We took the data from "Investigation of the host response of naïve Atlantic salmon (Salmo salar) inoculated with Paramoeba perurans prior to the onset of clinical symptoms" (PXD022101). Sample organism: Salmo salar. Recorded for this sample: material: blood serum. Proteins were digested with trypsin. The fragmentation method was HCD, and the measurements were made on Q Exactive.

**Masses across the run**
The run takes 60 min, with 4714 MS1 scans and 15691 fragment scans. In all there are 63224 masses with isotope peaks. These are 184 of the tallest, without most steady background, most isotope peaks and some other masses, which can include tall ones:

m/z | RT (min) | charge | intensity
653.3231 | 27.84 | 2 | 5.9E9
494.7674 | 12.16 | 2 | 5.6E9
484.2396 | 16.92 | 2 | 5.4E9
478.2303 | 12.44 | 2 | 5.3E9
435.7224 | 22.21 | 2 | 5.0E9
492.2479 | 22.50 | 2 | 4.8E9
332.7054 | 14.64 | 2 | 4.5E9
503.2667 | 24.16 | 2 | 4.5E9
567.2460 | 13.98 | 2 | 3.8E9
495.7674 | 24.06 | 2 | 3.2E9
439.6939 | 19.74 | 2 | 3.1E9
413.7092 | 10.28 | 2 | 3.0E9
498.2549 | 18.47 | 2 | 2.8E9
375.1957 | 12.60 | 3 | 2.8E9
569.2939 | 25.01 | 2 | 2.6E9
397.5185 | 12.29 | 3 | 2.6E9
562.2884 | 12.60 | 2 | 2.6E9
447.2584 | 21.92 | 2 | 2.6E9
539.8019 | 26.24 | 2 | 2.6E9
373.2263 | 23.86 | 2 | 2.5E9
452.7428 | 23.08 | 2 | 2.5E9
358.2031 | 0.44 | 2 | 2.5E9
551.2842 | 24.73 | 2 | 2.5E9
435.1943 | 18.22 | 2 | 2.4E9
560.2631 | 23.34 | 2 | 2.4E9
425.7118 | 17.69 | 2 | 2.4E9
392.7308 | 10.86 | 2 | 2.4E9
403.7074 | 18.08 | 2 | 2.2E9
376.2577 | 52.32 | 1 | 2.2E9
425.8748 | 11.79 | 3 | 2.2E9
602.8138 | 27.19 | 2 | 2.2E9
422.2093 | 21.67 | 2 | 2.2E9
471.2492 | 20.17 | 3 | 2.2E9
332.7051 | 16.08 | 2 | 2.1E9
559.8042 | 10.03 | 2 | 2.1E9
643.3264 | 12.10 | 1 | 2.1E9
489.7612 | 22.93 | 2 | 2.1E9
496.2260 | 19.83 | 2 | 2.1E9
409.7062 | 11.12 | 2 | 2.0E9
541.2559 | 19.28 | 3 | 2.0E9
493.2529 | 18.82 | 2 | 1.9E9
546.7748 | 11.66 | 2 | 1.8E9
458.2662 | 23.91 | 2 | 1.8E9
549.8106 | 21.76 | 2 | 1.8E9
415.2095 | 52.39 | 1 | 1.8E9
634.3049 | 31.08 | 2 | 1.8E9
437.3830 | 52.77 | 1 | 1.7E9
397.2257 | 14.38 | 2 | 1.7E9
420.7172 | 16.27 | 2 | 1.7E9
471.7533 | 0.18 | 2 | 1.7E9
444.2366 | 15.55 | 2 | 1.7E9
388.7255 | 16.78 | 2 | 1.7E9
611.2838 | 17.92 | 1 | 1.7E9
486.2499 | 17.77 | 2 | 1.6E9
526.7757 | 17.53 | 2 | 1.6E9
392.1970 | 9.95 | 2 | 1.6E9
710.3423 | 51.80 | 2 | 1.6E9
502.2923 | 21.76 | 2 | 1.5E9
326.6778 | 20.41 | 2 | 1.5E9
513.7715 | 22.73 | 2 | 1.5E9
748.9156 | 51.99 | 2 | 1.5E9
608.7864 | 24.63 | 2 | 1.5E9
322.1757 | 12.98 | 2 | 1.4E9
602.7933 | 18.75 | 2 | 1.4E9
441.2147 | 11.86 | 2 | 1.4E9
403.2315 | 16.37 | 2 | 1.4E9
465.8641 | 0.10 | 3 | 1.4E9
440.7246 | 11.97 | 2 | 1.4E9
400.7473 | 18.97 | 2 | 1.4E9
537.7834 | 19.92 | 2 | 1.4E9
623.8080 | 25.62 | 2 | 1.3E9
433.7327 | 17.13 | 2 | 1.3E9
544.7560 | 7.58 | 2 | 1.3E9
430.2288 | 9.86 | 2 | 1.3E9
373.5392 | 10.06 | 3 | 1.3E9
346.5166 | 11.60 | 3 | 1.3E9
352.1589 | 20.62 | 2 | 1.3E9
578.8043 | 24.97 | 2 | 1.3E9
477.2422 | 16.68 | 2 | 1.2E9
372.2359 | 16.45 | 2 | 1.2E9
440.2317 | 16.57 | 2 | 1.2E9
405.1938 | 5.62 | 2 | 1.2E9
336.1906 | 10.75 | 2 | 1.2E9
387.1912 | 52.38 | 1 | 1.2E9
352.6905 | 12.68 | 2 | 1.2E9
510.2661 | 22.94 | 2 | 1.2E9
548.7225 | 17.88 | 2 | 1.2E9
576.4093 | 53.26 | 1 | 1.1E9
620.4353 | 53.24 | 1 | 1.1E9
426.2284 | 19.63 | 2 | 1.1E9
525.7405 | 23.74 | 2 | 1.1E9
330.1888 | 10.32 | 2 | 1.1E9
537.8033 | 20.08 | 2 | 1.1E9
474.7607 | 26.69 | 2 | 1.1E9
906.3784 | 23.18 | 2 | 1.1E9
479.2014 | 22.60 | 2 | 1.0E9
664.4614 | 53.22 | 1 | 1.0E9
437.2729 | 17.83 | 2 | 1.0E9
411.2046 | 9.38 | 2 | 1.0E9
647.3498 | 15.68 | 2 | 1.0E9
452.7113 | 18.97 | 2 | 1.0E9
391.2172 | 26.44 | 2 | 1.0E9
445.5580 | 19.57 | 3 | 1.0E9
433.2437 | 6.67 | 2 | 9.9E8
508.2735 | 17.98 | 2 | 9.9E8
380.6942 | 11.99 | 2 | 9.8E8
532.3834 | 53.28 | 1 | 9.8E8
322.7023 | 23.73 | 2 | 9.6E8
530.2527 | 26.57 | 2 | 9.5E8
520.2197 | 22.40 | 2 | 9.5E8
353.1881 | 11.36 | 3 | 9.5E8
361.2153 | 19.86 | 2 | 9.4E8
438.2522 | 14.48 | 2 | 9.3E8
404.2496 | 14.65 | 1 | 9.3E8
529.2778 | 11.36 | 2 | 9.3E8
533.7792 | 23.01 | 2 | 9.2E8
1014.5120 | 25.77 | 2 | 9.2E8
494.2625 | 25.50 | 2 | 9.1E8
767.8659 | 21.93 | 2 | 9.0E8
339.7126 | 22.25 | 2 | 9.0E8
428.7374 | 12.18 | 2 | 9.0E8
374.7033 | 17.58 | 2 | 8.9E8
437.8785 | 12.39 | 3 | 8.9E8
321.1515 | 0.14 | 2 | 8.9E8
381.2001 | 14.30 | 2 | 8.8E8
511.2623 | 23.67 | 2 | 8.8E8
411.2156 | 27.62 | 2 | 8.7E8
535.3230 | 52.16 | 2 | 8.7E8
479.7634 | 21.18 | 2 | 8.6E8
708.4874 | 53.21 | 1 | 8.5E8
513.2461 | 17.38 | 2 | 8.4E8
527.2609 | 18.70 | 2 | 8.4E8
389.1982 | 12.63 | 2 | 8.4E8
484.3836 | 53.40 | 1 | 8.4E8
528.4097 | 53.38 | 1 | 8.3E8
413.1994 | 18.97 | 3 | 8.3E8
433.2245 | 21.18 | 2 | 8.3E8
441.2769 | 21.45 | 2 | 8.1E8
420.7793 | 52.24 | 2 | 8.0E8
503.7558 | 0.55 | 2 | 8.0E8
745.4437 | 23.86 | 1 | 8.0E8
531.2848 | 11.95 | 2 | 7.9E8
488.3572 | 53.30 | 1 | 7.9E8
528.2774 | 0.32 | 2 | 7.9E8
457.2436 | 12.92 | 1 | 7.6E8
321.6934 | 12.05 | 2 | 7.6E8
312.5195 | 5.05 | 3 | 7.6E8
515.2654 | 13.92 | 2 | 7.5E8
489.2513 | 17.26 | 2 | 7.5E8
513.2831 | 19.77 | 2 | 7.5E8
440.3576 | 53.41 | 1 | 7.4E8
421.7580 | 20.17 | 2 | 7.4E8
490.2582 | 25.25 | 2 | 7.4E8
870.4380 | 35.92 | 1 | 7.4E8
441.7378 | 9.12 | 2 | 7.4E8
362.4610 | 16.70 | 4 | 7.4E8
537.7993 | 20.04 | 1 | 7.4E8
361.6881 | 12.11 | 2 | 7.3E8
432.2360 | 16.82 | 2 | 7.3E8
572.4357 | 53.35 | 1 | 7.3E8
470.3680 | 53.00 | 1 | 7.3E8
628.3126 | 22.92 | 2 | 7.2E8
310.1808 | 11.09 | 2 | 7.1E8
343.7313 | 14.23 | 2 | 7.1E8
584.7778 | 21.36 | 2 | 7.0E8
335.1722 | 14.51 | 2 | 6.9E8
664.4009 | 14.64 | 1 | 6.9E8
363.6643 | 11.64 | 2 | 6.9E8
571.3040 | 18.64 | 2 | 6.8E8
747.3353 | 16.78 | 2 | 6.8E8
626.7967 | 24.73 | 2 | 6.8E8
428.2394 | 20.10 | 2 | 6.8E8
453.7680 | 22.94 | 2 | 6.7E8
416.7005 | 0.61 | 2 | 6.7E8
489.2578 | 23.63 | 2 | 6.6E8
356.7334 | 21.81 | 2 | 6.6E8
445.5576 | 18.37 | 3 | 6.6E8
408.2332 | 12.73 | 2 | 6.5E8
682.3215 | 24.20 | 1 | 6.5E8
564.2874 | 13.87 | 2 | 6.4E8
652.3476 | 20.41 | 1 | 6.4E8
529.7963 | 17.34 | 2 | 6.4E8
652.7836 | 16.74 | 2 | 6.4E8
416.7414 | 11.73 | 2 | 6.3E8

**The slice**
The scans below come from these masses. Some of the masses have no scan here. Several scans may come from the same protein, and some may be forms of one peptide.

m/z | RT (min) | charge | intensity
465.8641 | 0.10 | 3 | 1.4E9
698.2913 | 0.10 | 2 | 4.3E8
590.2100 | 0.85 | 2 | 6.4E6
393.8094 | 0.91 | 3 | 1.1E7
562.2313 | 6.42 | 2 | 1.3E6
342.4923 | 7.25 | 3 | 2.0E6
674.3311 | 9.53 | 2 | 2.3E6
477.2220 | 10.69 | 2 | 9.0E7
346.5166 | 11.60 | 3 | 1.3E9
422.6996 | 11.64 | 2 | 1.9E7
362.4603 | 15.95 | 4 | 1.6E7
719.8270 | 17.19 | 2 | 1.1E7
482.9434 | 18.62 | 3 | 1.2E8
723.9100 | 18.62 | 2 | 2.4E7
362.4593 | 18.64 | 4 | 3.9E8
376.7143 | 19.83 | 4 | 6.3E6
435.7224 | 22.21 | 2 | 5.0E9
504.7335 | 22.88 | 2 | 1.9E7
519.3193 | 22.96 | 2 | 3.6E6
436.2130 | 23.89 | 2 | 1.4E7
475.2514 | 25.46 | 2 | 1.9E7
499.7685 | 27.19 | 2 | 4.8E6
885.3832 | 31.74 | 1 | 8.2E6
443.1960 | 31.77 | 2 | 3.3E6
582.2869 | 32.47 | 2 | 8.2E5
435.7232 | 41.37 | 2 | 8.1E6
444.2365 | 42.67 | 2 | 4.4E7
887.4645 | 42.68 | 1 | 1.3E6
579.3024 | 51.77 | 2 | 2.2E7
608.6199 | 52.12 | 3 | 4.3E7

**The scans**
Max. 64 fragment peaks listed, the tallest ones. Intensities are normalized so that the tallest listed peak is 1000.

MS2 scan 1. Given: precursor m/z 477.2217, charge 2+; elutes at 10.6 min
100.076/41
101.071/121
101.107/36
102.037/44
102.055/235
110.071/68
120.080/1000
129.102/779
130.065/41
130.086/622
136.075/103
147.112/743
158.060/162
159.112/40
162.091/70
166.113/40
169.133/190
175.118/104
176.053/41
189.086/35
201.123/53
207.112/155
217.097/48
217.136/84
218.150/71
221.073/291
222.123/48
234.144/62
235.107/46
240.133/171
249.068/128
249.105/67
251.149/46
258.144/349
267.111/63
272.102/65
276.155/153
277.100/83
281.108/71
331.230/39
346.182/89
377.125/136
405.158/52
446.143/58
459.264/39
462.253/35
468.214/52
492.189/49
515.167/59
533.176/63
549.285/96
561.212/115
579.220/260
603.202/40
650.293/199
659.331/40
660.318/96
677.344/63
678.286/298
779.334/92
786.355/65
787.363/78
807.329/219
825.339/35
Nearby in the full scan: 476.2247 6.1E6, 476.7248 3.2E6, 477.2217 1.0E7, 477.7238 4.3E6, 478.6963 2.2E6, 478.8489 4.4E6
Peptide candidates: not identified

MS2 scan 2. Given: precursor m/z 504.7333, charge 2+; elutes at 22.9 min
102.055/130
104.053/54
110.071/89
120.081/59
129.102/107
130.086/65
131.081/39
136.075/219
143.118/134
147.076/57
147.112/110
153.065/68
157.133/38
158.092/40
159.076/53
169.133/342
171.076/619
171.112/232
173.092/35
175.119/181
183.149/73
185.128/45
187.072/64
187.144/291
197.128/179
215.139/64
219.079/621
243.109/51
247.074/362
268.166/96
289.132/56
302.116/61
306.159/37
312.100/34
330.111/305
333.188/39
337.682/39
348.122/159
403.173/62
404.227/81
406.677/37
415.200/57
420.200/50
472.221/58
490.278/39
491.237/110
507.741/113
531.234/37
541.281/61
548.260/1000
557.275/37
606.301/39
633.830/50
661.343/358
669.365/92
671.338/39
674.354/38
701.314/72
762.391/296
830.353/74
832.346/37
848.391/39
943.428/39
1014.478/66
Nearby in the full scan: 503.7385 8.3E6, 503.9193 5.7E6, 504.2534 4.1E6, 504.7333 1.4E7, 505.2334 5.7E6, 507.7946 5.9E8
Peptide candidates:
#1 DMTLGANMR	0.99
Protein: A disintegrin and metalloproteinase with thrombospondin motifs 13 (adamts13, A0A1S3NJZ7)
Identified fragments: {"y1+ +R": 175.119, "y2+ +M": 306.159, "y3+ +N": 420.200, "y4+ +A": 491.237, "y5+ +G": 548.260, "y6+ +L": 661.343, "y7+ +T": 762.391, "b2+ +DM": 247.074, "b3+ +T": 348.122, "y1-NH3+": 158.092, "y2-NH3+": 289.132, "y3-NH3+": 403.173, "y5-NH3+": 531.234, "b3-H2O+": 330.111, "a2+": 219.079, "int(LG-CO)": 143.118, "int(LG)": 171.112, "int(TL-CO)": 187.144, "int(TL-H2O)": 197.128, "int(TL)": 215.139, "int(GAN)": 243.109, "imm(M)": 104.053}

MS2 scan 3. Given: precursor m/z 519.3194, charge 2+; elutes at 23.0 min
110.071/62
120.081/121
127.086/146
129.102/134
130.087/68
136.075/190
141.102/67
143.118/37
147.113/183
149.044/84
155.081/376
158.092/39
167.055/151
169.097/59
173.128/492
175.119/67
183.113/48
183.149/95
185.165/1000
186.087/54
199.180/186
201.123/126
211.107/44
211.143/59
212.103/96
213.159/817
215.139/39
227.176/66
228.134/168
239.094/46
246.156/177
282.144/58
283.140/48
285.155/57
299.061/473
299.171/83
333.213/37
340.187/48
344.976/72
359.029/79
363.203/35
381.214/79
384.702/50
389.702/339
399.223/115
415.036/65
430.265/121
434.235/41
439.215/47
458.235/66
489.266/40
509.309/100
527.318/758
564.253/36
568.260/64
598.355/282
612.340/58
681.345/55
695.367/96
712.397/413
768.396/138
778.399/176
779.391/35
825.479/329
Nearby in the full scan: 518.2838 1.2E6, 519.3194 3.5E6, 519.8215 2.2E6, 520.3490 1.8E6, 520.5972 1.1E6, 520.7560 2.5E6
Peptide candidates:
#1 VLINAPPSVK	0.99
Protein: A disintegrin and metalloproteinase with thrombospondin motifs 13 (adamts13, A0A1S3NJZ7)
Identified fragments: {"y1+ +K": 147.113, "y3+ +SV": 333.213, "y4+ +P": 430.265, "y5+ +P": 527.318, "y6+ +A": 598.355, "y7+ +N": 712.397, "y8+ +I": 825.479, "b2+ +VL": 213.159, "y1-H2O+": 129.102, "y1-NH3+": 130.087, "y5-H2O+": 509.309, "y7-NH3+": 695.367, "a2+": 185.165, "int(AP-CO)": 141.102, "int(NA-CO)": 158.092, "int(AP)": 169.097, "int(NA)": 186.087, "int(LI-CO)": 199.180, "int(LI)": 227.176, "int(IN)": 228.134, "int(PPS)": 282.144, "int(NAP)": 283.140, "int(INA)": 299.171, "int(PPSV)": 381.214}

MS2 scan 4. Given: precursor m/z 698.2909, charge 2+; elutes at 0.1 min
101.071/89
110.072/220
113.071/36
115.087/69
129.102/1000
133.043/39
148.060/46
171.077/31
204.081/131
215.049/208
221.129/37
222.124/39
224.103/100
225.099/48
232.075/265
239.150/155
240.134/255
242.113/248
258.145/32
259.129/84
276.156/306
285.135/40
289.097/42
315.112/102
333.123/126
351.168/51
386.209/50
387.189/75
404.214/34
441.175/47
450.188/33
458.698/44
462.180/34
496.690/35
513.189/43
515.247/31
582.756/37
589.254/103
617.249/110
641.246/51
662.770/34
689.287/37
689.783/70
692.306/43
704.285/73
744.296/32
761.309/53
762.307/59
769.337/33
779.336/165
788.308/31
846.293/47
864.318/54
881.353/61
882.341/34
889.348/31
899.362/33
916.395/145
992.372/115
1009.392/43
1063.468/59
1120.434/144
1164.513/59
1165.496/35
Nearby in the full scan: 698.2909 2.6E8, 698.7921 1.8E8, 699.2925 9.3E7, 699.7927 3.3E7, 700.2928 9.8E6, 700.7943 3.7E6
Peptide candidates:
#1 AC[Carbamidomethyl]TFHSC[Carbamidomethyl]QQKE	0.99
Protein: Serotransferrin-1 (tf1, P80426) (or a close relative)
Identified fragments: {"y1+ +E": 148.060, "y2+ +K": 276.156, "y3+ +Q": 404.214, "y5+ +C[Carbamidomethyl]Q": 692.306, "y6+ +S": 779.336, "y7+ +H": 916.395, "y7++": 458.698, "y8+ +F": 1063.468, "y9+ +T": 1164.513, "y9++": 582.756, "y10++ +C[Carbamidomethyl]": 662.770, "b2+ +AC[Carbamidomethyl]": 232.075, "b3+ +T": 333.123, "b5+ +FH": 617.249, "b6+ +S": 704.285, "b7+ +C[Carbamidomethyl]": 864.318, "b8+ +Q": 992.372, "b8++": 496.690, "b9+ +Q": 1120.434, "y2-H2O+": 258.145, "y2-NH3+": 259.129, "y3-H2O+": 386.209, "y3-NH3+": 387.189, "y4-NH3+": 515.247, "y6-NH3+": 762.307, "y7-NH3+": 899.362, "y7-NH3++": 450.188, "b3-H2O+": 315.112, "b4-H2O+": 462.180, "b7-H2O+": 846.293, "a2+": 204.081, "a5+": 589.254, "precursor-H2O++": 689.287, "precursor-NH3++": 689.783, "int(HS)": 225.099, "int(FH)": 285.135, "int(C[Carbamidomethyl]Q)": 289.097, "int(HSC[Carbamidomethyl]Q)": 513.189, "imm(Q)": 101.071, "imm(H)": 110.072, "imm(C(cam))": 133.043}

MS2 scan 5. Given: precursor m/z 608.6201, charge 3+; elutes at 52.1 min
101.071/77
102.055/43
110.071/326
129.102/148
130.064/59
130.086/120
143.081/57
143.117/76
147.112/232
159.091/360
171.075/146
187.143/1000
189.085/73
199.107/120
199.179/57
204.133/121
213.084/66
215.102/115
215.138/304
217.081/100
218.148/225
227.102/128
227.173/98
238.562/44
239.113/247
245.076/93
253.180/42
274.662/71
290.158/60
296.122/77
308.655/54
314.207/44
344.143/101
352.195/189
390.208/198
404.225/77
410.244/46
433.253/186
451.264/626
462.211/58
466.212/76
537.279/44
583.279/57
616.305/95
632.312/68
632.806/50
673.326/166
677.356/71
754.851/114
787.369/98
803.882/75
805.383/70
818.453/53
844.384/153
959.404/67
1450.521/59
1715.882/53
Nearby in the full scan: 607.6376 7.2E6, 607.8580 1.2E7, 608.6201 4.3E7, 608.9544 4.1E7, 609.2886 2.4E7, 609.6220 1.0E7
Peptide candidates:
#1 HTIVPESTDGNGPDWAK	0.99
Protein: Serotransferrin-1 (tf1, P80426) (or a close relative)
Identified fragments: {"y1+ +K": 147.112, "y2+ +A": 218.148, "y3+ +W": 404.225, "y5+ +PD": 616.305, "y5++": 308.655, "y6+ +G": 673.326, "y7+ +N": 787.369, "y8+ +G": 844.384, "y9+ +D": 959.404, "b2+ +HT": 239.113, "b3+ +I": 352.195, "b4+ +V": 451.264, "b5++ +P": 274.662, "b6+ +E": 677.356, "y1-H2O+": 129.102, "y1-NH3+": 130.086, "b4-H2O+": 433.253, "int(ST-H2O)": 171.075, "int(TI-CO)": 187.143, "int(ST)": 189.085, "int(PE-CO)": 199.107, "int(PD)": 213.084, "int(TI)": 215.138, "int(ES)": 217.081, "int(PE)": 227.102, "int(TIV)": 314.207, "imm(E)": 102.055, "imm(H)": 110.071, "imm(W)": 159.091}

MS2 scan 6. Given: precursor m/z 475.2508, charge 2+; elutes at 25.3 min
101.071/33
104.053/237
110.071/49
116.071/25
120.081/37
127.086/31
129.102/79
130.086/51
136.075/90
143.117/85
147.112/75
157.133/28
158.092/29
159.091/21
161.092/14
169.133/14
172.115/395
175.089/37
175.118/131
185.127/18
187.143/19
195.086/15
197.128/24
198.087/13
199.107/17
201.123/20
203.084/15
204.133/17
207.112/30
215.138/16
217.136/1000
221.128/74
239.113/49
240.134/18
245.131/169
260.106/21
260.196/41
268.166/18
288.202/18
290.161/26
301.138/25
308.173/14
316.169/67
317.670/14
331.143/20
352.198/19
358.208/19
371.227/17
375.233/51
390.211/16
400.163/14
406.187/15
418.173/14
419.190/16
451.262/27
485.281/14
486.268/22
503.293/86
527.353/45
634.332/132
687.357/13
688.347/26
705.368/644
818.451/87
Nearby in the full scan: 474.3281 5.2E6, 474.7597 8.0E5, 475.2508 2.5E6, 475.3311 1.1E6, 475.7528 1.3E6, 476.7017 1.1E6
Peptide candidates:
#1 MIAMQSLR	0.99
Protein: Serotransferrin-1 (tf1, P80426) (or a close relative)
Identified fragments: {"y1+ +R": 175.118, "y2+ +L": 288.202, "y3+ +S": 375.233, "y4+ +Q": 503.293, "y5+ +M": 634.332, "y5++": 317.670, "y6+ +A": 705.368, "y7+ +I": 818.451, "b2+ +MI": 245.131, "b3+ +A": 316.169, "y1-NH3+": 158.092, "y3-NH3+": 358.208, "y4-H2O+": 485.281, "y4-NH3+": 486.268, "y6-H2O+": 687.357, "y6-NH3+": 688.347, "a2+": 217.136, "int(IA-CO)": 157.133, "int(AM-CO)": 175.089, "int(IA)": 185.127, "int(SL)": 201.123, "int(AM)": 203.084, "int(MQ)": 260.106, "int(AMQ)": 331.143, "int(AMQS)": 418.173, "imm(Q)": 101.071, "imm(M)": 104.053}

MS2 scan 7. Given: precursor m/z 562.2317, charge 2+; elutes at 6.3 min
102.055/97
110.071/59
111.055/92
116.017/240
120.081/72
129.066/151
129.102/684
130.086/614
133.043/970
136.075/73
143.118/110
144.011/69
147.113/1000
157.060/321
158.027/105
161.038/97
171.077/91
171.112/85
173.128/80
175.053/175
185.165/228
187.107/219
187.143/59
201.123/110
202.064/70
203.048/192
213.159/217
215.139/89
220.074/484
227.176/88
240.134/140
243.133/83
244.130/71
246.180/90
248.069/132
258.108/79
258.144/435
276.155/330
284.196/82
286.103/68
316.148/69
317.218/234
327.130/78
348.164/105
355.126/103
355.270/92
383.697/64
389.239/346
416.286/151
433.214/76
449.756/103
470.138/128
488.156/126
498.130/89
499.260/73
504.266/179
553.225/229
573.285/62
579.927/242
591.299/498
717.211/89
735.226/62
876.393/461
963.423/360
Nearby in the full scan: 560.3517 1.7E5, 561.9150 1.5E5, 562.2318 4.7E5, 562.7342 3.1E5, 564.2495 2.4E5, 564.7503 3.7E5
Peptide candidates:
#1 C[Carbamidomethyl]SD[Dehydrated]STSDLEK	0.40
#2 C[Carbamidomethyl]SDS[Dehydrated]TSDLEK	0.25
#3 C[Carbamidomethyl]SDST[Dehydrated]SDLEK	0.15
#4 C[Carbamidomethyl]SDSTS[Dehydrated]DLEK	0.05
The peaks do not settle the modification site.
Protein: Serotransferrin-1 (tf1, P80426) (or a close relative)
Identified fragments (first sequence): {"y1+ +K": 147.113, "y2+ +E": 276.155, "y3+ +L": 389.239, "y4+ +D": 504.266, "y5+ +S": 591.299, "y8+ +D[Dehydrated]ST": 876.393, "y9+ +S": 963.423, "b2+ +C[Carbamidomethyl]S": 248.069, "b7+": 735.226, "y1-H2O+": 129.102, "y1-NH3+": 130.086, "y2-H2O+": 258.144, "y5-H2O+": 573.285, "b7-H2O+": 717.211, "a1+": 133.043, "a2+": 220.074, "precursor-H2O++": 553.225, "int(LE-CO)": 215.139, "int(LE)": 243.133, "int(D[Dehydrated]ST)": 286.103, "int(SDL)": 316.148, "imm(E)": 102.055}

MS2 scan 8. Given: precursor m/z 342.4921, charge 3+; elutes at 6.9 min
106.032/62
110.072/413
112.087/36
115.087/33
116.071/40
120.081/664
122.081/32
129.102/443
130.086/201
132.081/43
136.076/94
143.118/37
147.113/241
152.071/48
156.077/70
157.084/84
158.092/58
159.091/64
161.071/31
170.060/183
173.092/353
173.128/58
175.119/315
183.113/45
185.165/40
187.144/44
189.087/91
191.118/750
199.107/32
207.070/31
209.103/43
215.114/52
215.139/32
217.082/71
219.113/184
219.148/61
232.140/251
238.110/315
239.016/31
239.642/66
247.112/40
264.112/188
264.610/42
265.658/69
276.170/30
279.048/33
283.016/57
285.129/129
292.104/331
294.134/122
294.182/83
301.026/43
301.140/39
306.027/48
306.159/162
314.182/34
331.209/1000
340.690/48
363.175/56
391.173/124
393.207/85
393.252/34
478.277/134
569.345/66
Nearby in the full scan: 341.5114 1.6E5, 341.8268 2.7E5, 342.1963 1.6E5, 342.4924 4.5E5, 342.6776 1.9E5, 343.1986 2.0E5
Peptide candidates: no confident match

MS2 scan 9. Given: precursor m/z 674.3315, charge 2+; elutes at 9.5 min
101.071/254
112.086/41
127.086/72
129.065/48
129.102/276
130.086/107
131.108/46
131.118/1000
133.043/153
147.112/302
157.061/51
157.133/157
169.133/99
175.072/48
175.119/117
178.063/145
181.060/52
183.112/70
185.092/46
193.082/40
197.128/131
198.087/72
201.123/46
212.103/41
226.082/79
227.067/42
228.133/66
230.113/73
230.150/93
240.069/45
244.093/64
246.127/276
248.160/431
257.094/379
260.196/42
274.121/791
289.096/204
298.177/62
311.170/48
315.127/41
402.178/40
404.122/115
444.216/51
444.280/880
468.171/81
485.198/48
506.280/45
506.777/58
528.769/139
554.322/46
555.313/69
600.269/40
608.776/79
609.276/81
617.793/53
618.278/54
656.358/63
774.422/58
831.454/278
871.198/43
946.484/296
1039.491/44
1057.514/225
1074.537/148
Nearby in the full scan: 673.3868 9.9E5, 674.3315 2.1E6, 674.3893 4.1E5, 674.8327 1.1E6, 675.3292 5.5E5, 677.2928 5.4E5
Peptide candidates:
#1 LC[Carbamidomethyl]QDGTTQPVTK	0.99
Protein: Serotransferrin-1 (tf1, P80426) (or a close relative)
Identified fragments: {"y1+ +K": 147.112, "y2+ +T": 248.160, "y4+ +PV": 444.280, "y8+": 831.454, "y9+ +D": 946.484, "y10+ +Q": 1074.537, "y11++ +C[Carbamidomethyl]": 617.793, "b2+ +LC[Carbamidomethyl]": 274.121, "b3+ +Q": 402.178, "y1-H2O+": 129.102, "y1-NH3+": 130.086, "y2-H2O+": 230.150, "y5-H2O+": 554.322, "y5-NH3+": 555.313, "y6-NH3+": 656.358, "y10-NH3+": 1057.514, "y10-H2O++": 528.769, "y11-H2O++": 608.776, "y11-NH3++": 609.276, "a2+": 246.127, "int(PV-CO)": 169.133, "int(VT-H2O)": 183.112, "int(PV)": 197.128, "int(VT)": 201.123, "int(TQ-H2O)": 212.103, "int(TQ)": 230.113, "int(QD)": 244.093, "int(C[Carbamidomethyl]Q)": 289.096, "int(PVT)": 298.177, "int(C[Carbamidomethyl]QD)": 404.122, "imm(Q)": 101.071, "imm(C(cam))": 133.043}

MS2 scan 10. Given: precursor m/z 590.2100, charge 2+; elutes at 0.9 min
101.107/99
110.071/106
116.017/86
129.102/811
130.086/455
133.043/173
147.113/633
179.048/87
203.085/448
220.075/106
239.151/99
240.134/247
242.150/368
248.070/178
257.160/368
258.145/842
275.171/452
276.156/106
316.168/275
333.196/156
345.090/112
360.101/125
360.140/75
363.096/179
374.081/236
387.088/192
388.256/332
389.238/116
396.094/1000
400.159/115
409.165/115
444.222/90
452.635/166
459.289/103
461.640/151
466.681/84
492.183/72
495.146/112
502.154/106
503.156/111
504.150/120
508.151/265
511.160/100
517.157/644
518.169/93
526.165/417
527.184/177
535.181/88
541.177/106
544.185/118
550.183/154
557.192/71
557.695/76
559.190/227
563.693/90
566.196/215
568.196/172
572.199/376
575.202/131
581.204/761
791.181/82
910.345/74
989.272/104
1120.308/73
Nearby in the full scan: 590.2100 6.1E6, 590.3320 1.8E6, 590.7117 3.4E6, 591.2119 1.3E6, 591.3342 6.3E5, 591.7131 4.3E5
Peptide candidates:
#1 C[Carbamidomethyl]SDSTSDLEK + a calcium ion in place of two protons (+37.947 Da) (site open)	0.90
Protein: Serotransferrin-1 (tf1, P80426) (or a close relative)
Identified fragments: {"y1+ +K": 147.113, "y2+ +E": 276.156, "y3+ +L": 389.238, "y7++": 409.165, "y8++ +D": 466.681, "b2+ +C[Carbamidomethyl]S": 248.070, "b3+ +D": 363.096, "b7+": 791.181, "y1-H2O+": 129.102, "y1-NH3+": 130.086, "y2-H2O+": 258.145, "y7-H2O++": 400.159, "b3-H2O+": 345.090, "a1+": 133.043, "a2+": 220.075, "precursor-H2O++": 581.204, "imm(K)": 101.107}

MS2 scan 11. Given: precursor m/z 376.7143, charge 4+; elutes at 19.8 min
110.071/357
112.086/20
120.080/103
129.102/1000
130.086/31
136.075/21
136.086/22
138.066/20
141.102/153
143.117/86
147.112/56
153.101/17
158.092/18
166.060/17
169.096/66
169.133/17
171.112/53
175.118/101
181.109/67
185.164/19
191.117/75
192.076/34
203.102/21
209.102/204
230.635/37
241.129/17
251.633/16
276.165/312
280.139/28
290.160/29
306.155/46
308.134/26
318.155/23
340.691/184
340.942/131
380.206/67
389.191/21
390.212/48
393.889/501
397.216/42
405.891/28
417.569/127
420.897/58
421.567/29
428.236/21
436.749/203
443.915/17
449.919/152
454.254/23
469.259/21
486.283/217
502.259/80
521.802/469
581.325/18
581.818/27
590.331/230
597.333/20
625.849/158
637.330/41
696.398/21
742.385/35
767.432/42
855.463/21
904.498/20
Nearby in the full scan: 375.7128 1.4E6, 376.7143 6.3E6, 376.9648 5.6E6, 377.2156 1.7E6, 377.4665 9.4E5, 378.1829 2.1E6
Peptide candidates: none found

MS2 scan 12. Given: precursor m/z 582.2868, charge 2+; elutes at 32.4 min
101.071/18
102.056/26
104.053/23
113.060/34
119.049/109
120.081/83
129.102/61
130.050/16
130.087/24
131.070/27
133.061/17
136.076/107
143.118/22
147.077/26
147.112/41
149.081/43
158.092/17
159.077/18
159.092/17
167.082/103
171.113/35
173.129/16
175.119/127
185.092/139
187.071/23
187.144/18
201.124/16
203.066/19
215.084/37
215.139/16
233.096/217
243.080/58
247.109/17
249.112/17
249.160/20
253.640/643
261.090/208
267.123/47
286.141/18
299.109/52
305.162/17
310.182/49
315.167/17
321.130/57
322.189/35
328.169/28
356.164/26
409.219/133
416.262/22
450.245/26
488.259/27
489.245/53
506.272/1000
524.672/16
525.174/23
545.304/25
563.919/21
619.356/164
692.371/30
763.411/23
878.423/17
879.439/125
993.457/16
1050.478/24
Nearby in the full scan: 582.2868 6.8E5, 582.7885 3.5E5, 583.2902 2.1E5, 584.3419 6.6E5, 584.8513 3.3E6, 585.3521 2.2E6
Peptide candidates:
#1 LGDDAFEQLR	0.90
Protein: Elongin-B isoform X1 (elob, A0ABM3EWI6)
Identified fragments: {"y1+ +R": 175.119, "y3+ +QL": 416.262, "y4+ +E": 545.304, "y5+ +F": 692.371, "y6+ +A": 763.411, "y8+ +DD": 993.457, "y9+ +G": 1050.478, "b2+ +LG": 171.113, "b3+ +D": 286.141, "y1-NH3+": 158.092, "a2+": 143.118, "imm(Q)": 101.071, "imm(E)": 102.056, "imm(F)": 120.081}

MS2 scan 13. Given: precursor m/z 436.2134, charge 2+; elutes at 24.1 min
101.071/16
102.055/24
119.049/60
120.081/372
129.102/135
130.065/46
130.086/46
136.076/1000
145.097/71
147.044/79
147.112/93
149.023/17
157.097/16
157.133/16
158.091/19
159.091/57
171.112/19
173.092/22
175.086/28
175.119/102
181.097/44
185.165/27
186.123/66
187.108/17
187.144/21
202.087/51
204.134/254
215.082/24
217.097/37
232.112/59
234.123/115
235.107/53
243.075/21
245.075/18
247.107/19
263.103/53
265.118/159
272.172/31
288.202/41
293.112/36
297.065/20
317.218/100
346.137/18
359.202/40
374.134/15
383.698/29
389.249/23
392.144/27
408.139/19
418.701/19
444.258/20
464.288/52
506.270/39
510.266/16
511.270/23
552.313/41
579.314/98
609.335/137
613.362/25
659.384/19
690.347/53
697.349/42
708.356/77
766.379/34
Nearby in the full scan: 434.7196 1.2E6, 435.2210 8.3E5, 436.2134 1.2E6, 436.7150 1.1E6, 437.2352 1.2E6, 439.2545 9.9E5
Peptide candidates:
#1 YQ[Deamidated]DFLGK	0.99
Protein: Serotransferrin-1 (tf1, P80426) (or a close relative)
Identified fragments: {"y1+ +K": 147.112, "y2+ +G": 204.134, "y3+ +L": 317.218, "y4+ +F": 464.288, "y5+ +D": 579.314, "y6+ +Q[Deamidated]": 708.356, "b2+ +YQ[Deamidated]": 293.112, "b3+ +D": 408.139, "y1-H2O+": 129.102, "y1-NH3+": 130.086, "y2-H2O+": 186.123, "y2-NH3+": 187.108, "y6-H2O+": 690.347, "a2+": 265.118, "int(LG)": 171.112, "int(DF-CO)": 235.107, "int(Q[Deamidated]D)": 245.075, "int(DF)": 263.103, "int(Q[Deamidated]DF)": 392.144, "imm(F)": 120.081, "imm(Y)": 136.076}

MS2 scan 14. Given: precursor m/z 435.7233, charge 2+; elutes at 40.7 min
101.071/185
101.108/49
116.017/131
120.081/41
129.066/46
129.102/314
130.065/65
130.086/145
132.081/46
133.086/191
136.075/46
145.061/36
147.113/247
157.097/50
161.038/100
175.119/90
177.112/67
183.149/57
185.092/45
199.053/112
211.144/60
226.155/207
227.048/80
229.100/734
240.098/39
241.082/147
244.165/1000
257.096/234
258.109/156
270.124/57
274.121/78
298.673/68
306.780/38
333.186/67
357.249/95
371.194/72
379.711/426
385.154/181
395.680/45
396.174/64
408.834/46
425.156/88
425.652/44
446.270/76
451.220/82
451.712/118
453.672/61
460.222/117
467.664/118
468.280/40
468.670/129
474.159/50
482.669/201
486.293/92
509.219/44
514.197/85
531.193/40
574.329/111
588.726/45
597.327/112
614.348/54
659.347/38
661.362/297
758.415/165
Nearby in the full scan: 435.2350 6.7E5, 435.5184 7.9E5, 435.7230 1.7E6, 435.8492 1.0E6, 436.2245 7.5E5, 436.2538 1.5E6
Peptide candidates:
#1 C[Carbamidomethyl]LQ[Ammonia-loss]EIPK	0.60
Protein: Serotransferrin-1 (tf1, P80426) (or a close relative), if the peptide is right
Identified fragments: {"y1+ +K": 147.113, "y2+ +P": 244.165, "y3+ +I": 357.249, "y4+ +E": 486.293, "y5+ +Q[Ammonia-loss]": 597.327, "b2+ +C[Carbamidomethyl]L": 274.121, "b3+ +Q[Ammonia-loss]": 385.154, "b4+ +E": 514.197, "y1-H2O+": 129.102, "y1-NH3+": 130.086, "y2-H2O+": 226.155, "y4-H2O+": 468.280, "int(Q[Ammonia-loss]EIP)": 451.220, "imm(K)": 101.108}

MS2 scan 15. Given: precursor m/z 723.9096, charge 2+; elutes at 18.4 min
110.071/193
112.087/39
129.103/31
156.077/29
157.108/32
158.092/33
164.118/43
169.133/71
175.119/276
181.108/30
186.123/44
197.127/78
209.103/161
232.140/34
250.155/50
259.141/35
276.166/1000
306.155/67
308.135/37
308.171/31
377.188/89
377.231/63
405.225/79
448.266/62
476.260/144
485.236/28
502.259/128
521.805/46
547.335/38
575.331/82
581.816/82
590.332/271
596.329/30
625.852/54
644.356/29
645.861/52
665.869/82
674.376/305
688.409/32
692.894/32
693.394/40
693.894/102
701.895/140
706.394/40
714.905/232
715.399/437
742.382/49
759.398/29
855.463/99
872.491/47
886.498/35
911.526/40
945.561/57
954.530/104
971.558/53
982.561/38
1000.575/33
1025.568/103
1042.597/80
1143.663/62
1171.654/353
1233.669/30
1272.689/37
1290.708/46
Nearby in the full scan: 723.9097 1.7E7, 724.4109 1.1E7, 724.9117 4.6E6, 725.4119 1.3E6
Peptide candidates:
#1 VPAHAVITRPETR	0.99
Protein: Serotransferrin-1 (tf1, P80426) (or a close relative)
Identified fragments: {"y1+ +R": 175.119, "y2+ +T": 276.166, "y4+ +PE": 502.259, "y7+ +ITR": 872.491, "y8+ +V": 971.558, "y10++ +HA": 590.332, "y11++ +A": 625.852, "y12++ +P": 674.376, "b2+ +VP": 197.127, "b4+ +AH": 405.225, "b5+ +A": 476.260, "b6+ +V": 575.331, "b7+ +I": 688.409, "b9+ +TR": 945.561, "b10++ +P": 521.805, "b11+ +E": 1171.654, "b12+ +T": 1272.689, "y1-H2O+": 157.108, "y1-NH3+": 158.092, "y2-NH3+": 259.141, "y4-NH3+": 485.236, "y6-NH3+": 742.382, "y7-NH3+": 855.463, "y8-NH3+": 954.530, "y9-NH3+": 1025.568, "y10-NH3++": 581.816, "y11-NH3+": 1233.669, "y12-NH3++": 665.869, "b3-H2O+": 250.155, "a2+": 169.133, "a4+": 377.231, "a5+": 448.266, "a6+": 547.335, "a11+": 1143.663, "precursor-H2O++": 714.905, "precursor-NH3++": 715.399, "int(AH-CO)": 181.108, "int(AH)": 209.103, "int(PAH)": 306.155, "int(HAV)": 308.171, "imm(H)": 110.071, "imm(R-NH3)": 112.087}

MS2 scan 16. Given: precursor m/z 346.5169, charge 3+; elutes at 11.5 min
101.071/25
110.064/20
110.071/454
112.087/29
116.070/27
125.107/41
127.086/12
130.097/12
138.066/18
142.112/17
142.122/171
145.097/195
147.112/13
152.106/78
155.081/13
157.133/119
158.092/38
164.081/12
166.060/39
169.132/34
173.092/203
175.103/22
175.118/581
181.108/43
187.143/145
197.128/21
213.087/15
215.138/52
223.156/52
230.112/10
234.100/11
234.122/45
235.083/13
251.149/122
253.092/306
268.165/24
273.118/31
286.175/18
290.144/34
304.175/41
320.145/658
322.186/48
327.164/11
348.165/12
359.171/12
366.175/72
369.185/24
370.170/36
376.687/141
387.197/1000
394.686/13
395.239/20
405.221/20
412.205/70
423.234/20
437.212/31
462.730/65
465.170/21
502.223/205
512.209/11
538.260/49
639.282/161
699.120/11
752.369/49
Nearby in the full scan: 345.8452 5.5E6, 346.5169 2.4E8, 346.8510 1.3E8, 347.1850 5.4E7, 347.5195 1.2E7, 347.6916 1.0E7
Peptide candidates:
#1 LTALHDPDR	0.75
Identified fragments: {"y1+ +R": 175.118, "y2+ +D": 290.144, "y3+ +P": 387.197, "y4+ +D": 502.223, "y5+ +H": 639.282, "y5++": 320.145, "y6+ +L": 752.369, "y6++": 376.687, "y7++ +A": 412.205, "y8++ +T": 462.730, "b2+ +LT": 215.138, "b3+ +A": 286.175, "y1-NH3+": 158.092, "y2-NH3+": 273.118, "y3-H2O+": 369.185, "y3-NH3+": 370.170, "b2-H2O+": 197.128, "b3-H2O+": 268.165, "a2+": 187.143, "int(TA-CO)": 145.097, "int(TA-H2O)": 155.081, "int(TA)": 173.092, "int(DP)": 213.087, "int(LH-CO)": 223.156, "int(LH)": 251.149, "int(HD)": 253.092, "int(ALH)": 322.186, "int(LHD)": 366.175, "int(TALH)": 423.234, "int(ALHD)": 437.212, "int(HDPD)": 465.170, "imm(H)": 110.071, "imm(R-NH3)": 112.087}

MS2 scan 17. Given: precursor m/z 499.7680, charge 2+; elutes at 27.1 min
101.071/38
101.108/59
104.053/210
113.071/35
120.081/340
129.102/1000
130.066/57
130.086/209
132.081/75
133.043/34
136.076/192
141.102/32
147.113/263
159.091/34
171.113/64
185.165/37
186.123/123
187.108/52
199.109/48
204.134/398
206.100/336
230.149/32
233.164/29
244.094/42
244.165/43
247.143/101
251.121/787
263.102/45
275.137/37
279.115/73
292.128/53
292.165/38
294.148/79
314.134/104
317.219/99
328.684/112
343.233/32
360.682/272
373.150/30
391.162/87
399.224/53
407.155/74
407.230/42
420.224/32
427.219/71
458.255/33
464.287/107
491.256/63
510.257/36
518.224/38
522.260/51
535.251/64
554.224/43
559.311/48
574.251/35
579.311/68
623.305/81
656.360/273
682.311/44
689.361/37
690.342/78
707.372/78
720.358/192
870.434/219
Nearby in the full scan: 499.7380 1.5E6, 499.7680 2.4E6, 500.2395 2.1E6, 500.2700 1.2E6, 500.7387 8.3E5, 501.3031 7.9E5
Compared with scan 13, this peptide measures about 127.11 Da heavier. Recurring here: scan 13's y1+, y2+, y3+, y4+ and y5+. Shifted by that mass: that scan's b2+ to 420.224 (b3+ here), b3+ to 535.251 (b4+ here).
Peptide candidates:
#1 KYQDFLGK	0.99
Protein: Serotransferrin-1 (tf1, P80426) (or a close relative)
Identified fragments: {"y1+ +K": 147.113, "y2+ +G": 204.134, "y3+ +L": 317.219, "y4+ +F": 464.287, "y5+ +D": 579.311, "y6+ +Q": 707.372, "y7+ +Y": 870.434, "b2+ +KY": 292.165, "b3+ +Q": 420.224, "b4+ +D": 535.251, "y1-H2O+": 129.102, "y1-NH3+": 130.086, "y2-H2O+": 186.123, "y2-NH3+": 187.108, "y6-H2O+": 689.361, "y6-NH3+": 690.342, "b2-NH3+": 275.137, "b4-NH3+": 518.224, "a1+": 101.108, "precursor-NH3++": 491.256, "int(QDF)": 391.162, "int(YQD)": 407.155, "int(YQDF)": 554.224, "imm(Q)": 101.071, "imm(F)": 120.081, "imm(Y)": 136.076}

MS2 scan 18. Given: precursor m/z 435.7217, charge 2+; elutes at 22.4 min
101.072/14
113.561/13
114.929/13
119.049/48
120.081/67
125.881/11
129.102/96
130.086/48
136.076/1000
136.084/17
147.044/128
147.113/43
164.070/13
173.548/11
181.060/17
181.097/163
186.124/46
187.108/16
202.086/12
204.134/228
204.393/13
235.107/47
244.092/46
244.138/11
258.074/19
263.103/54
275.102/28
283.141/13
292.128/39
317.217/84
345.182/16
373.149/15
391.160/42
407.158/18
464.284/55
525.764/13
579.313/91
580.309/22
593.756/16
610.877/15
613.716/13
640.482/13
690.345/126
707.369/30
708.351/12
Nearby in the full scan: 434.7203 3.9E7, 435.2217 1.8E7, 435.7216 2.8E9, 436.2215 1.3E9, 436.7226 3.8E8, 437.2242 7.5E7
Against scan 13, this peptide measures about 0.98 Da lighter. The peaks in common include scan 13's y1+, y2+, y3+, y4+ and y5+. Shifted by that mass: that scan's b2+ to 292.128, b3+ to 407.158, y6+ to 707.369.
Peptide candidates:
#1 YQDFLGK	0.99
Protein: Serotransferrin-1 (tf1, P80426) (or a close relative)
Identified fragments: {"y1+ +K": 147.113, "y2+ +G": 204.134, "y3+ +L": 317.217, "y4+ +F": 464.284, "y5+ +D": 579.313, "y6+ +Q": 707.369, "b2+ +YQ": 292.128, "b3+ +D": 407.158, "y1-H2O+": 129.102, "y1-NH3+": 130.086, "y2-H2O+": 186.124, "y2-NH3+": 187.108, "y6-NH3+": 690.345, "y6-H2O++": 345.182, "b2-NH3+": 275.102, "int(DF-CO)": 235.107, "int(QD)": 244.092, "int(DF)": 263.103, "int(QDF)": 391.160, "imm(Q)": 101.072, "imm(F)": 120.081, "imm(Y)": 136.076}

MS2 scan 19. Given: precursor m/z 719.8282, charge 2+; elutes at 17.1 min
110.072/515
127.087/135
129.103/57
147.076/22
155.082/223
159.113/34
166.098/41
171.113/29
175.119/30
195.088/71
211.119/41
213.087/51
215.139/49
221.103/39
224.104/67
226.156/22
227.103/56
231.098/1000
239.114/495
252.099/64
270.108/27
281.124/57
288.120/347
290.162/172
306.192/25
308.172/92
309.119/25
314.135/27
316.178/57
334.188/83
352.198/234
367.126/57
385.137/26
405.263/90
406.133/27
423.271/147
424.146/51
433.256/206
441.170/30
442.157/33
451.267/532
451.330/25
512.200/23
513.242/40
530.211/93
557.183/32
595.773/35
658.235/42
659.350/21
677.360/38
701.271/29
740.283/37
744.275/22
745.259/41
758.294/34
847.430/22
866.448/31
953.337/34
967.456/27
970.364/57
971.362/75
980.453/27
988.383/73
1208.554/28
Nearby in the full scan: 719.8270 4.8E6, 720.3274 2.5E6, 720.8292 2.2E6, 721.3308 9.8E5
Compared with scan 5, the neutral mass is about 385.20 Da lighter. Recurring here: that scan's b2+, b3+, b4+ and b6+.
Peptide candidates:
#1 HTIVPESTDGNGPD	0.99
Protein: Serotransferrin-1 (tf1, P80426) (or a close relative)
Identified fragments: {"y2+ +PD": 231.098, "y3+ +G": 288.120, "y10+": 988.383, "b2+ +HT": 239.114, "b3+ +I": 352.198, "b4+ +V": 451.267, "b6+ +PE": 677.360, "b12+": 1208.554, "y2-H2O+": 213.087, "y3-H2O+": 270.108, "y4-NH3+": 385.137, "y5-H2O+": 441.170, "y5-NH3+": 442.157, "y6-NH3+": 557.183, "y7-NH3+": 658.235, "y8-H2O+": 744.275, "y8-NH3+": 745.259, "y10-NH3+": 971.362, "b2-H2O+": 221.103, "b3-H2O+": 334.188, "b4-H2O+": 433.256, "b6-H2O+": 659.350, "b8-H2O+": 847.430, "b12-H2O++": 595.773, "a2+": 211.119, "a4+": 423.271, "int(GP-CO)": 127.087, "int(GP)": 155.082, "int(TI)": 215.139, "int(PE)": 227.103, "int(PES)": 314.135, "int(PESTD)": 530.211, "imm(H)": 110.072}

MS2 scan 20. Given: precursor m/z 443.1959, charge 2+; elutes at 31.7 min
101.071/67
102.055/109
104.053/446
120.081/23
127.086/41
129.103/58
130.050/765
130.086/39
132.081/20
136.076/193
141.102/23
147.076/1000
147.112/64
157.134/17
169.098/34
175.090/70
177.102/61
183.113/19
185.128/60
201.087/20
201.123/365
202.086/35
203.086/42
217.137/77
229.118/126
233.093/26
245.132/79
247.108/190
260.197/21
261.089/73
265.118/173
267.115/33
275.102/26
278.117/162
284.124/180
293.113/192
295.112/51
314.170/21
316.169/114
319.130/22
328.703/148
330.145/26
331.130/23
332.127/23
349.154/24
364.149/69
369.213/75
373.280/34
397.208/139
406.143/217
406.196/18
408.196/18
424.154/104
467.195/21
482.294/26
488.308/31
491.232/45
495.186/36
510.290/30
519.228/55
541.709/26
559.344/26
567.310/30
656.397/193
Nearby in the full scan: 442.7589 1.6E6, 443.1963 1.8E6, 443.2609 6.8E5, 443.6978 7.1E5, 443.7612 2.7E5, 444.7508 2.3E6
Peptide candidates:
#1 EYMIAMQ	0.90
Protein: Serotransferrin-1 (tf1, P80426) (or a close relative)
Identified fragments: {"y1+ +Q": 147.076, "y2+ +M": 278.117, "y3+ +A": 349.154, "b2+ +EY": 293.113, "b3+ +M": 424.154, "y1-NH3+": 130.050, "y2-NH3+": 261.089, "y3-NH3+": 332.127, "b2-H2O+": 275.102, "b3-H2O+": 406.143, "b4-H2O+": 519.228, "a1+": 102.055, "a2+": 265.118, "int(IA-CO)": 157.134, "int(AM-CO)": 175.090, "int(IA)": 185.128, "int(AM)": 203.086, "int(MI-CO)": 217.137, "int(MI)": 245.132, "int(YM-CO)": 267.115, "int(YM)": 295.112, "int(MIA)": 316.169, "int(YMI)": 408.196, "imm(Q)": 101.071, "imm(M)": 104.053, "imm(Y)": 136.076}

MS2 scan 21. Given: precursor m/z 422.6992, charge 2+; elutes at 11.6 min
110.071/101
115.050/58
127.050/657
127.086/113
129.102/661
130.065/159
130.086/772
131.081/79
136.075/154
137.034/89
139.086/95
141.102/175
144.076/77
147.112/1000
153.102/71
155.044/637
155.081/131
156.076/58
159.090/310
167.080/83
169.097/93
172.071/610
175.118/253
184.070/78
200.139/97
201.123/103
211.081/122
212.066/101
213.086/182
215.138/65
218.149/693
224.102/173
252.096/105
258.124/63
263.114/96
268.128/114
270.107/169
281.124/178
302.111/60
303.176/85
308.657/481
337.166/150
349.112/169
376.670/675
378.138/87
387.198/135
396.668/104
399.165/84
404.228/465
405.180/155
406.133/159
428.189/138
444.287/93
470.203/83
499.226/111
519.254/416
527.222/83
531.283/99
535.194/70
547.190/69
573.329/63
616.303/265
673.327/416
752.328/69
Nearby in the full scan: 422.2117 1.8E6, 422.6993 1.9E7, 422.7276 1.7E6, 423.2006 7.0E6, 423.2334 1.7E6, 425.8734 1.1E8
Against scan 5, the neutral mass is about 979.45 Da lighter. Shared peaks include scan 5's y1+, y2+, y3+, y5+, y5++ and y6+.
Peptide candidates:
#1 GNGPDWAK	0.99
Protein: Serotransferrin-1 (tf1, P80426) (or a close relative)
Identified fragments: {"y1+ +K": 147.112, "y2+ +A": 218.149, "y3+ +W": 404.228, "y4+ +D": 519.254, "y5+ +P": 616.303, "y5++": 308.657, "y6+ +G": 673.327, "y6++": 337.166, "b2+ +GN": 172.071, "y1-H2O+": 129.102, "y1-NH3+": 130.086, "y2-H2O+": 200.139, "y2-NH3+": 201.123, "y3-NH3+": 387.198, "b2-NH3+": 155.044, "b3-H2O+": 211.081, "b3-NH3+": 212.066, "a2+": 144.076, "int(GP-CO)": 127.086, "int(GP)": 155.081, "int(PD)": 213.086, "int(WA)": 258.124, "int(GPD)": 270.107, "int(DW)": 302.111, "int(PDW)": 399.165, "int(PDWA)": 470.203, "imm(W)": 159.090}

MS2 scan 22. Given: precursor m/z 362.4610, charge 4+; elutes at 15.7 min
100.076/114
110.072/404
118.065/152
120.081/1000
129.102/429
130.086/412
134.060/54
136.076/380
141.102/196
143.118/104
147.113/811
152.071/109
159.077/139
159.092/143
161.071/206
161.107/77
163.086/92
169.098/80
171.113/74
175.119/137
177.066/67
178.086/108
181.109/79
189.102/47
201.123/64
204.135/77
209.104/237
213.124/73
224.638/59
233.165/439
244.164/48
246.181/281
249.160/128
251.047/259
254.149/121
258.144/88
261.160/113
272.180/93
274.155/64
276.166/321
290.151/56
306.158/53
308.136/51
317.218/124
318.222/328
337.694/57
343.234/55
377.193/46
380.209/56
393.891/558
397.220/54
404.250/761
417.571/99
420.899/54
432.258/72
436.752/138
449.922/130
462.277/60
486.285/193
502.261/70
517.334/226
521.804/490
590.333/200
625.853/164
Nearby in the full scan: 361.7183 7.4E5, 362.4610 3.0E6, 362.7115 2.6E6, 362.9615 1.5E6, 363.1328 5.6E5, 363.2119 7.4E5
Same neutral mass as scan 15, in a different charge state, but 3 min earlier. Shared peaks include that scan's y1+, y2+, y4+, y10++ and y11++.
Peptide candidates:
#1 VPAHAVITRPETR	0.99
Protein: Serotransferrin-1 (tf1, P80426) (or a close relative)
Identified fragments: {"y1+ +R": 175.119, "y2+ +T": 276.166, "y4+ +PE": 502.261, "y6++ +TR": 380.209, "y7++ +I": 436.752, "y8++ +V": 486.285, "y10++ +HA": 590.333, "y10+++": 393.891, "y11++ +A": 625.853, "y11+++": 417.571, "y12+++ +P": 449.922, "y12++++": 337.694, "int(PAH)": 306.158, "int(PAHA)": 377.193, "imm(H)": 110.072}

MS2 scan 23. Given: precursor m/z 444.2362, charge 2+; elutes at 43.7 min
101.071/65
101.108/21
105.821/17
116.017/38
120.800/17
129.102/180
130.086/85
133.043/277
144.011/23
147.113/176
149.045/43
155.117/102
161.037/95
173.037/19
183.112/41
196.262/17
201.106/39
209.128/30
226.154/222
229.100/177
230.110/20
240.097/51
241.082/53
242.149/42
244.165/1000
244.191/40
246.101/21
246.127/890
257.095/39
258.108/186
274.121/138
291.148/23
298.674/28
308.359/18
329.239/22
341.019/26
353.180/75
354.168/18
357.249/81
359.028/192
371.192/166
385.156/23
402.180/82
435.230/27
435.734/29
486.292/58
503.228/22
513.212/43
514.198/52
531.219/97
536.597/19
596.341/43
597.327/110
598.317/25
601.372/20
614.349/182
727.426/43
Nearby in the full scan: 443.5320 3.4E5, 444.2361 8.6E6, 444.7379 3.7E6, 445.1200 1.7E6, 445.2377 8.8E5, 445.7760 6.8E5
Peptide candidates:
#1 C[Carbamidomethyl]LQEIPK	0.99
Protein: Serotransferrin-1 (tf1, P80426) (or a close relative)
Identified fragments: {"y1+ +K": 147.113, "y2+ +P": 244.165, "y3+ +I": 357.249, "y4+ +E": 486.292, "y5+ +Q": 614.349, "y6+ +L": 727.426, "b2+ +C[Carbamidomethyl]L": 274.121, "b3+ +Q": 402.180, "b4+ +E": 531.219, "y1-H2O+": 129.102, "y1-NH3+": 130.086, "y2-H2O+": 226.154, "y5-H2O+": 596.341, "y5-NH3+": 597.327, "y5-H2O++": 298.674, "b3-NH3+": 385.156, "b4-H2O+": 513.212, "b4-NH3+": 514.198, "a1+": 133.043, "a2+": 246.127, "a4+": 503.228, "precursor-H2O++": 435.230, "int(QE-H2O)": 240.097, "int(LQ)": 242.149, "int(QE)": 258.108, "int(LQE-H2O)": 353.180, "int(LQE)": 371.192, "imm(Q)": 101.071, "imm(K)": 101.108, "precursor-H2O++ isotope": 435.734}

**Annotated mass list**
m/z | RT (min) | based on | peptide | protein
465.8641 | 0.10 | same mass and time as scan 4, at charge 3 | AC[Carbamidomethyl]TFHSC[Carbamidomethyl]QQKE | tf1 (or a close relative)
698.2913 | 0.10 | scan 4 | AC[Carbamidomethyl]TFHSC[Carbamidomethyl]QQKE | tf1 (or a close relative)
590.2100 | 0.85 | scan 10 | C[Carbamidomethyl]SDSTSDLEK with a calcium ion in place of two protons (+37.947 Da); the site is not settled | tf1 (or a close relative)
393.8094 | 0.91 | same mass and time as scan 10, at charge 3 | C[Carbamidomethyl]SDSTSDLEK plus a calcium ion in place of two protons (+37.947 Da), site not determined | tf1 (or a close relative)
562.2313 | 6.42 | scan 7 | C[Carbamidomethyl]SD[Dehydrated]STSDLEK (site uncertain) | tf1 (or a close relative)
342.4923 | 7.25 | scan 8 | unassigned | -
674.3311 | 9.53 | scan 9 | LC[Carbamidomethyl]QDGTTQPVTK | tf1 (or a close relative)
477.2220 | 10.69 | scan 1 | unassigned | -
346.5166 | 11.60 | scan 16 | LTALHDPDR (uncertain) | -
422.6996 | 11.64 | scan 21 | GNGPDWAK | tf1 (or a close relative)
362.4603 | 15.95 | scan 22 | VPAHAVITRPETR | tf1 (or a close relative)
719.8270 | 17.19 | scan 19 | HTIVPESTDGNGPD | tf1 (or a close relative)
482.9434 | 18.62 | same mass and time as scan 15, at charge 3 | VPAHAVITRPETR | tf1 (or a close relative)
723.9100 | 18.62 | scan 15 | VPAHAVITRPETR | tf1 (or a close relative)
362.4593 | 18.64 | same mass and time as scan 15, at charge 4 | VPAHAVITRPETR | tf1 (or a close relative)
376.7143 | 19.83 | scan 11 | unassigned | -
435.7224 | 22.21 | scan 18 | YQDFLGK | tf1 (or a close relative)
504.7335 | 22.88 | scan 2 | DMTLGANMR | adamts13
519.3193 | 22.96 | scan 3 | VLINAPPSVK | adamts13
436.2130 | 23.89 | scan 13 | YQ[Deamidated]DFLGK | tf1 (or a close relative)
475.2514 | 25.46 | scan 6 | MIAMQSLR | tf1 (or a close relative)
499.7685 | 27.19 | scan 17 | KYQDFLGK | tf1 (or a close relative)
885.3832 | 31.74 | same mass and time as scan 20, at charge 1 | EYMIAMQ | tf1 (or a close relative)
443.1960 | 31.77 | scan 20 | EYMIAMQ | tf1 (or a close relative)
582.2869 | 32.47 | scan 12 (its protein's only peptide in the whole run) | LGDDAFEQLR | elob (rests on one peptide)
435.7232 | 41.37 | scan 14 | C[Carbamidomethyl]LQ[Ammonia-loss]EIPK (uncertain) | tf1 (or a close relative), if the peptide is right
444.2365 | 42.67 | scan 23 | C[Carbamidomethyl]LQEIPK | tf1 (or a close relative)
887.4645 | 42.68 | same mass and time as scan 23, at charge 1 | C[Carbamidomethyl]LQEIPK | tf1 (or a close relative)
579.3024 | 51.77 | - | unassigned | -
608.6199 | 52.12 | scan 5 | HTIVPESTDGNGPDWAK | tf1 (or a close relative)

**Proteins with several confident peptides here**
- Scans 2 and 3: 2 peptides of A disintegrin and metalloproteinase with thrombospondin motifs 13 (adamts13, A0A1S3NJZ7). These scans cover residues 247-255 and 1472-1481 of its 1555 residues.
- Scans 4, 5, 6, 7, 9, 10, 13, 15, 17, 18, 19, 20, 21, 22 and 23: 12 peptides of Serotransferrin-1 (tf1, P80426). These scans cover residues 542-558, 568-579, 588-600, 642-648, 651-668 and 670-690 of its 690 residues. Each could also come from a close relative. Scan 14 may belong here too.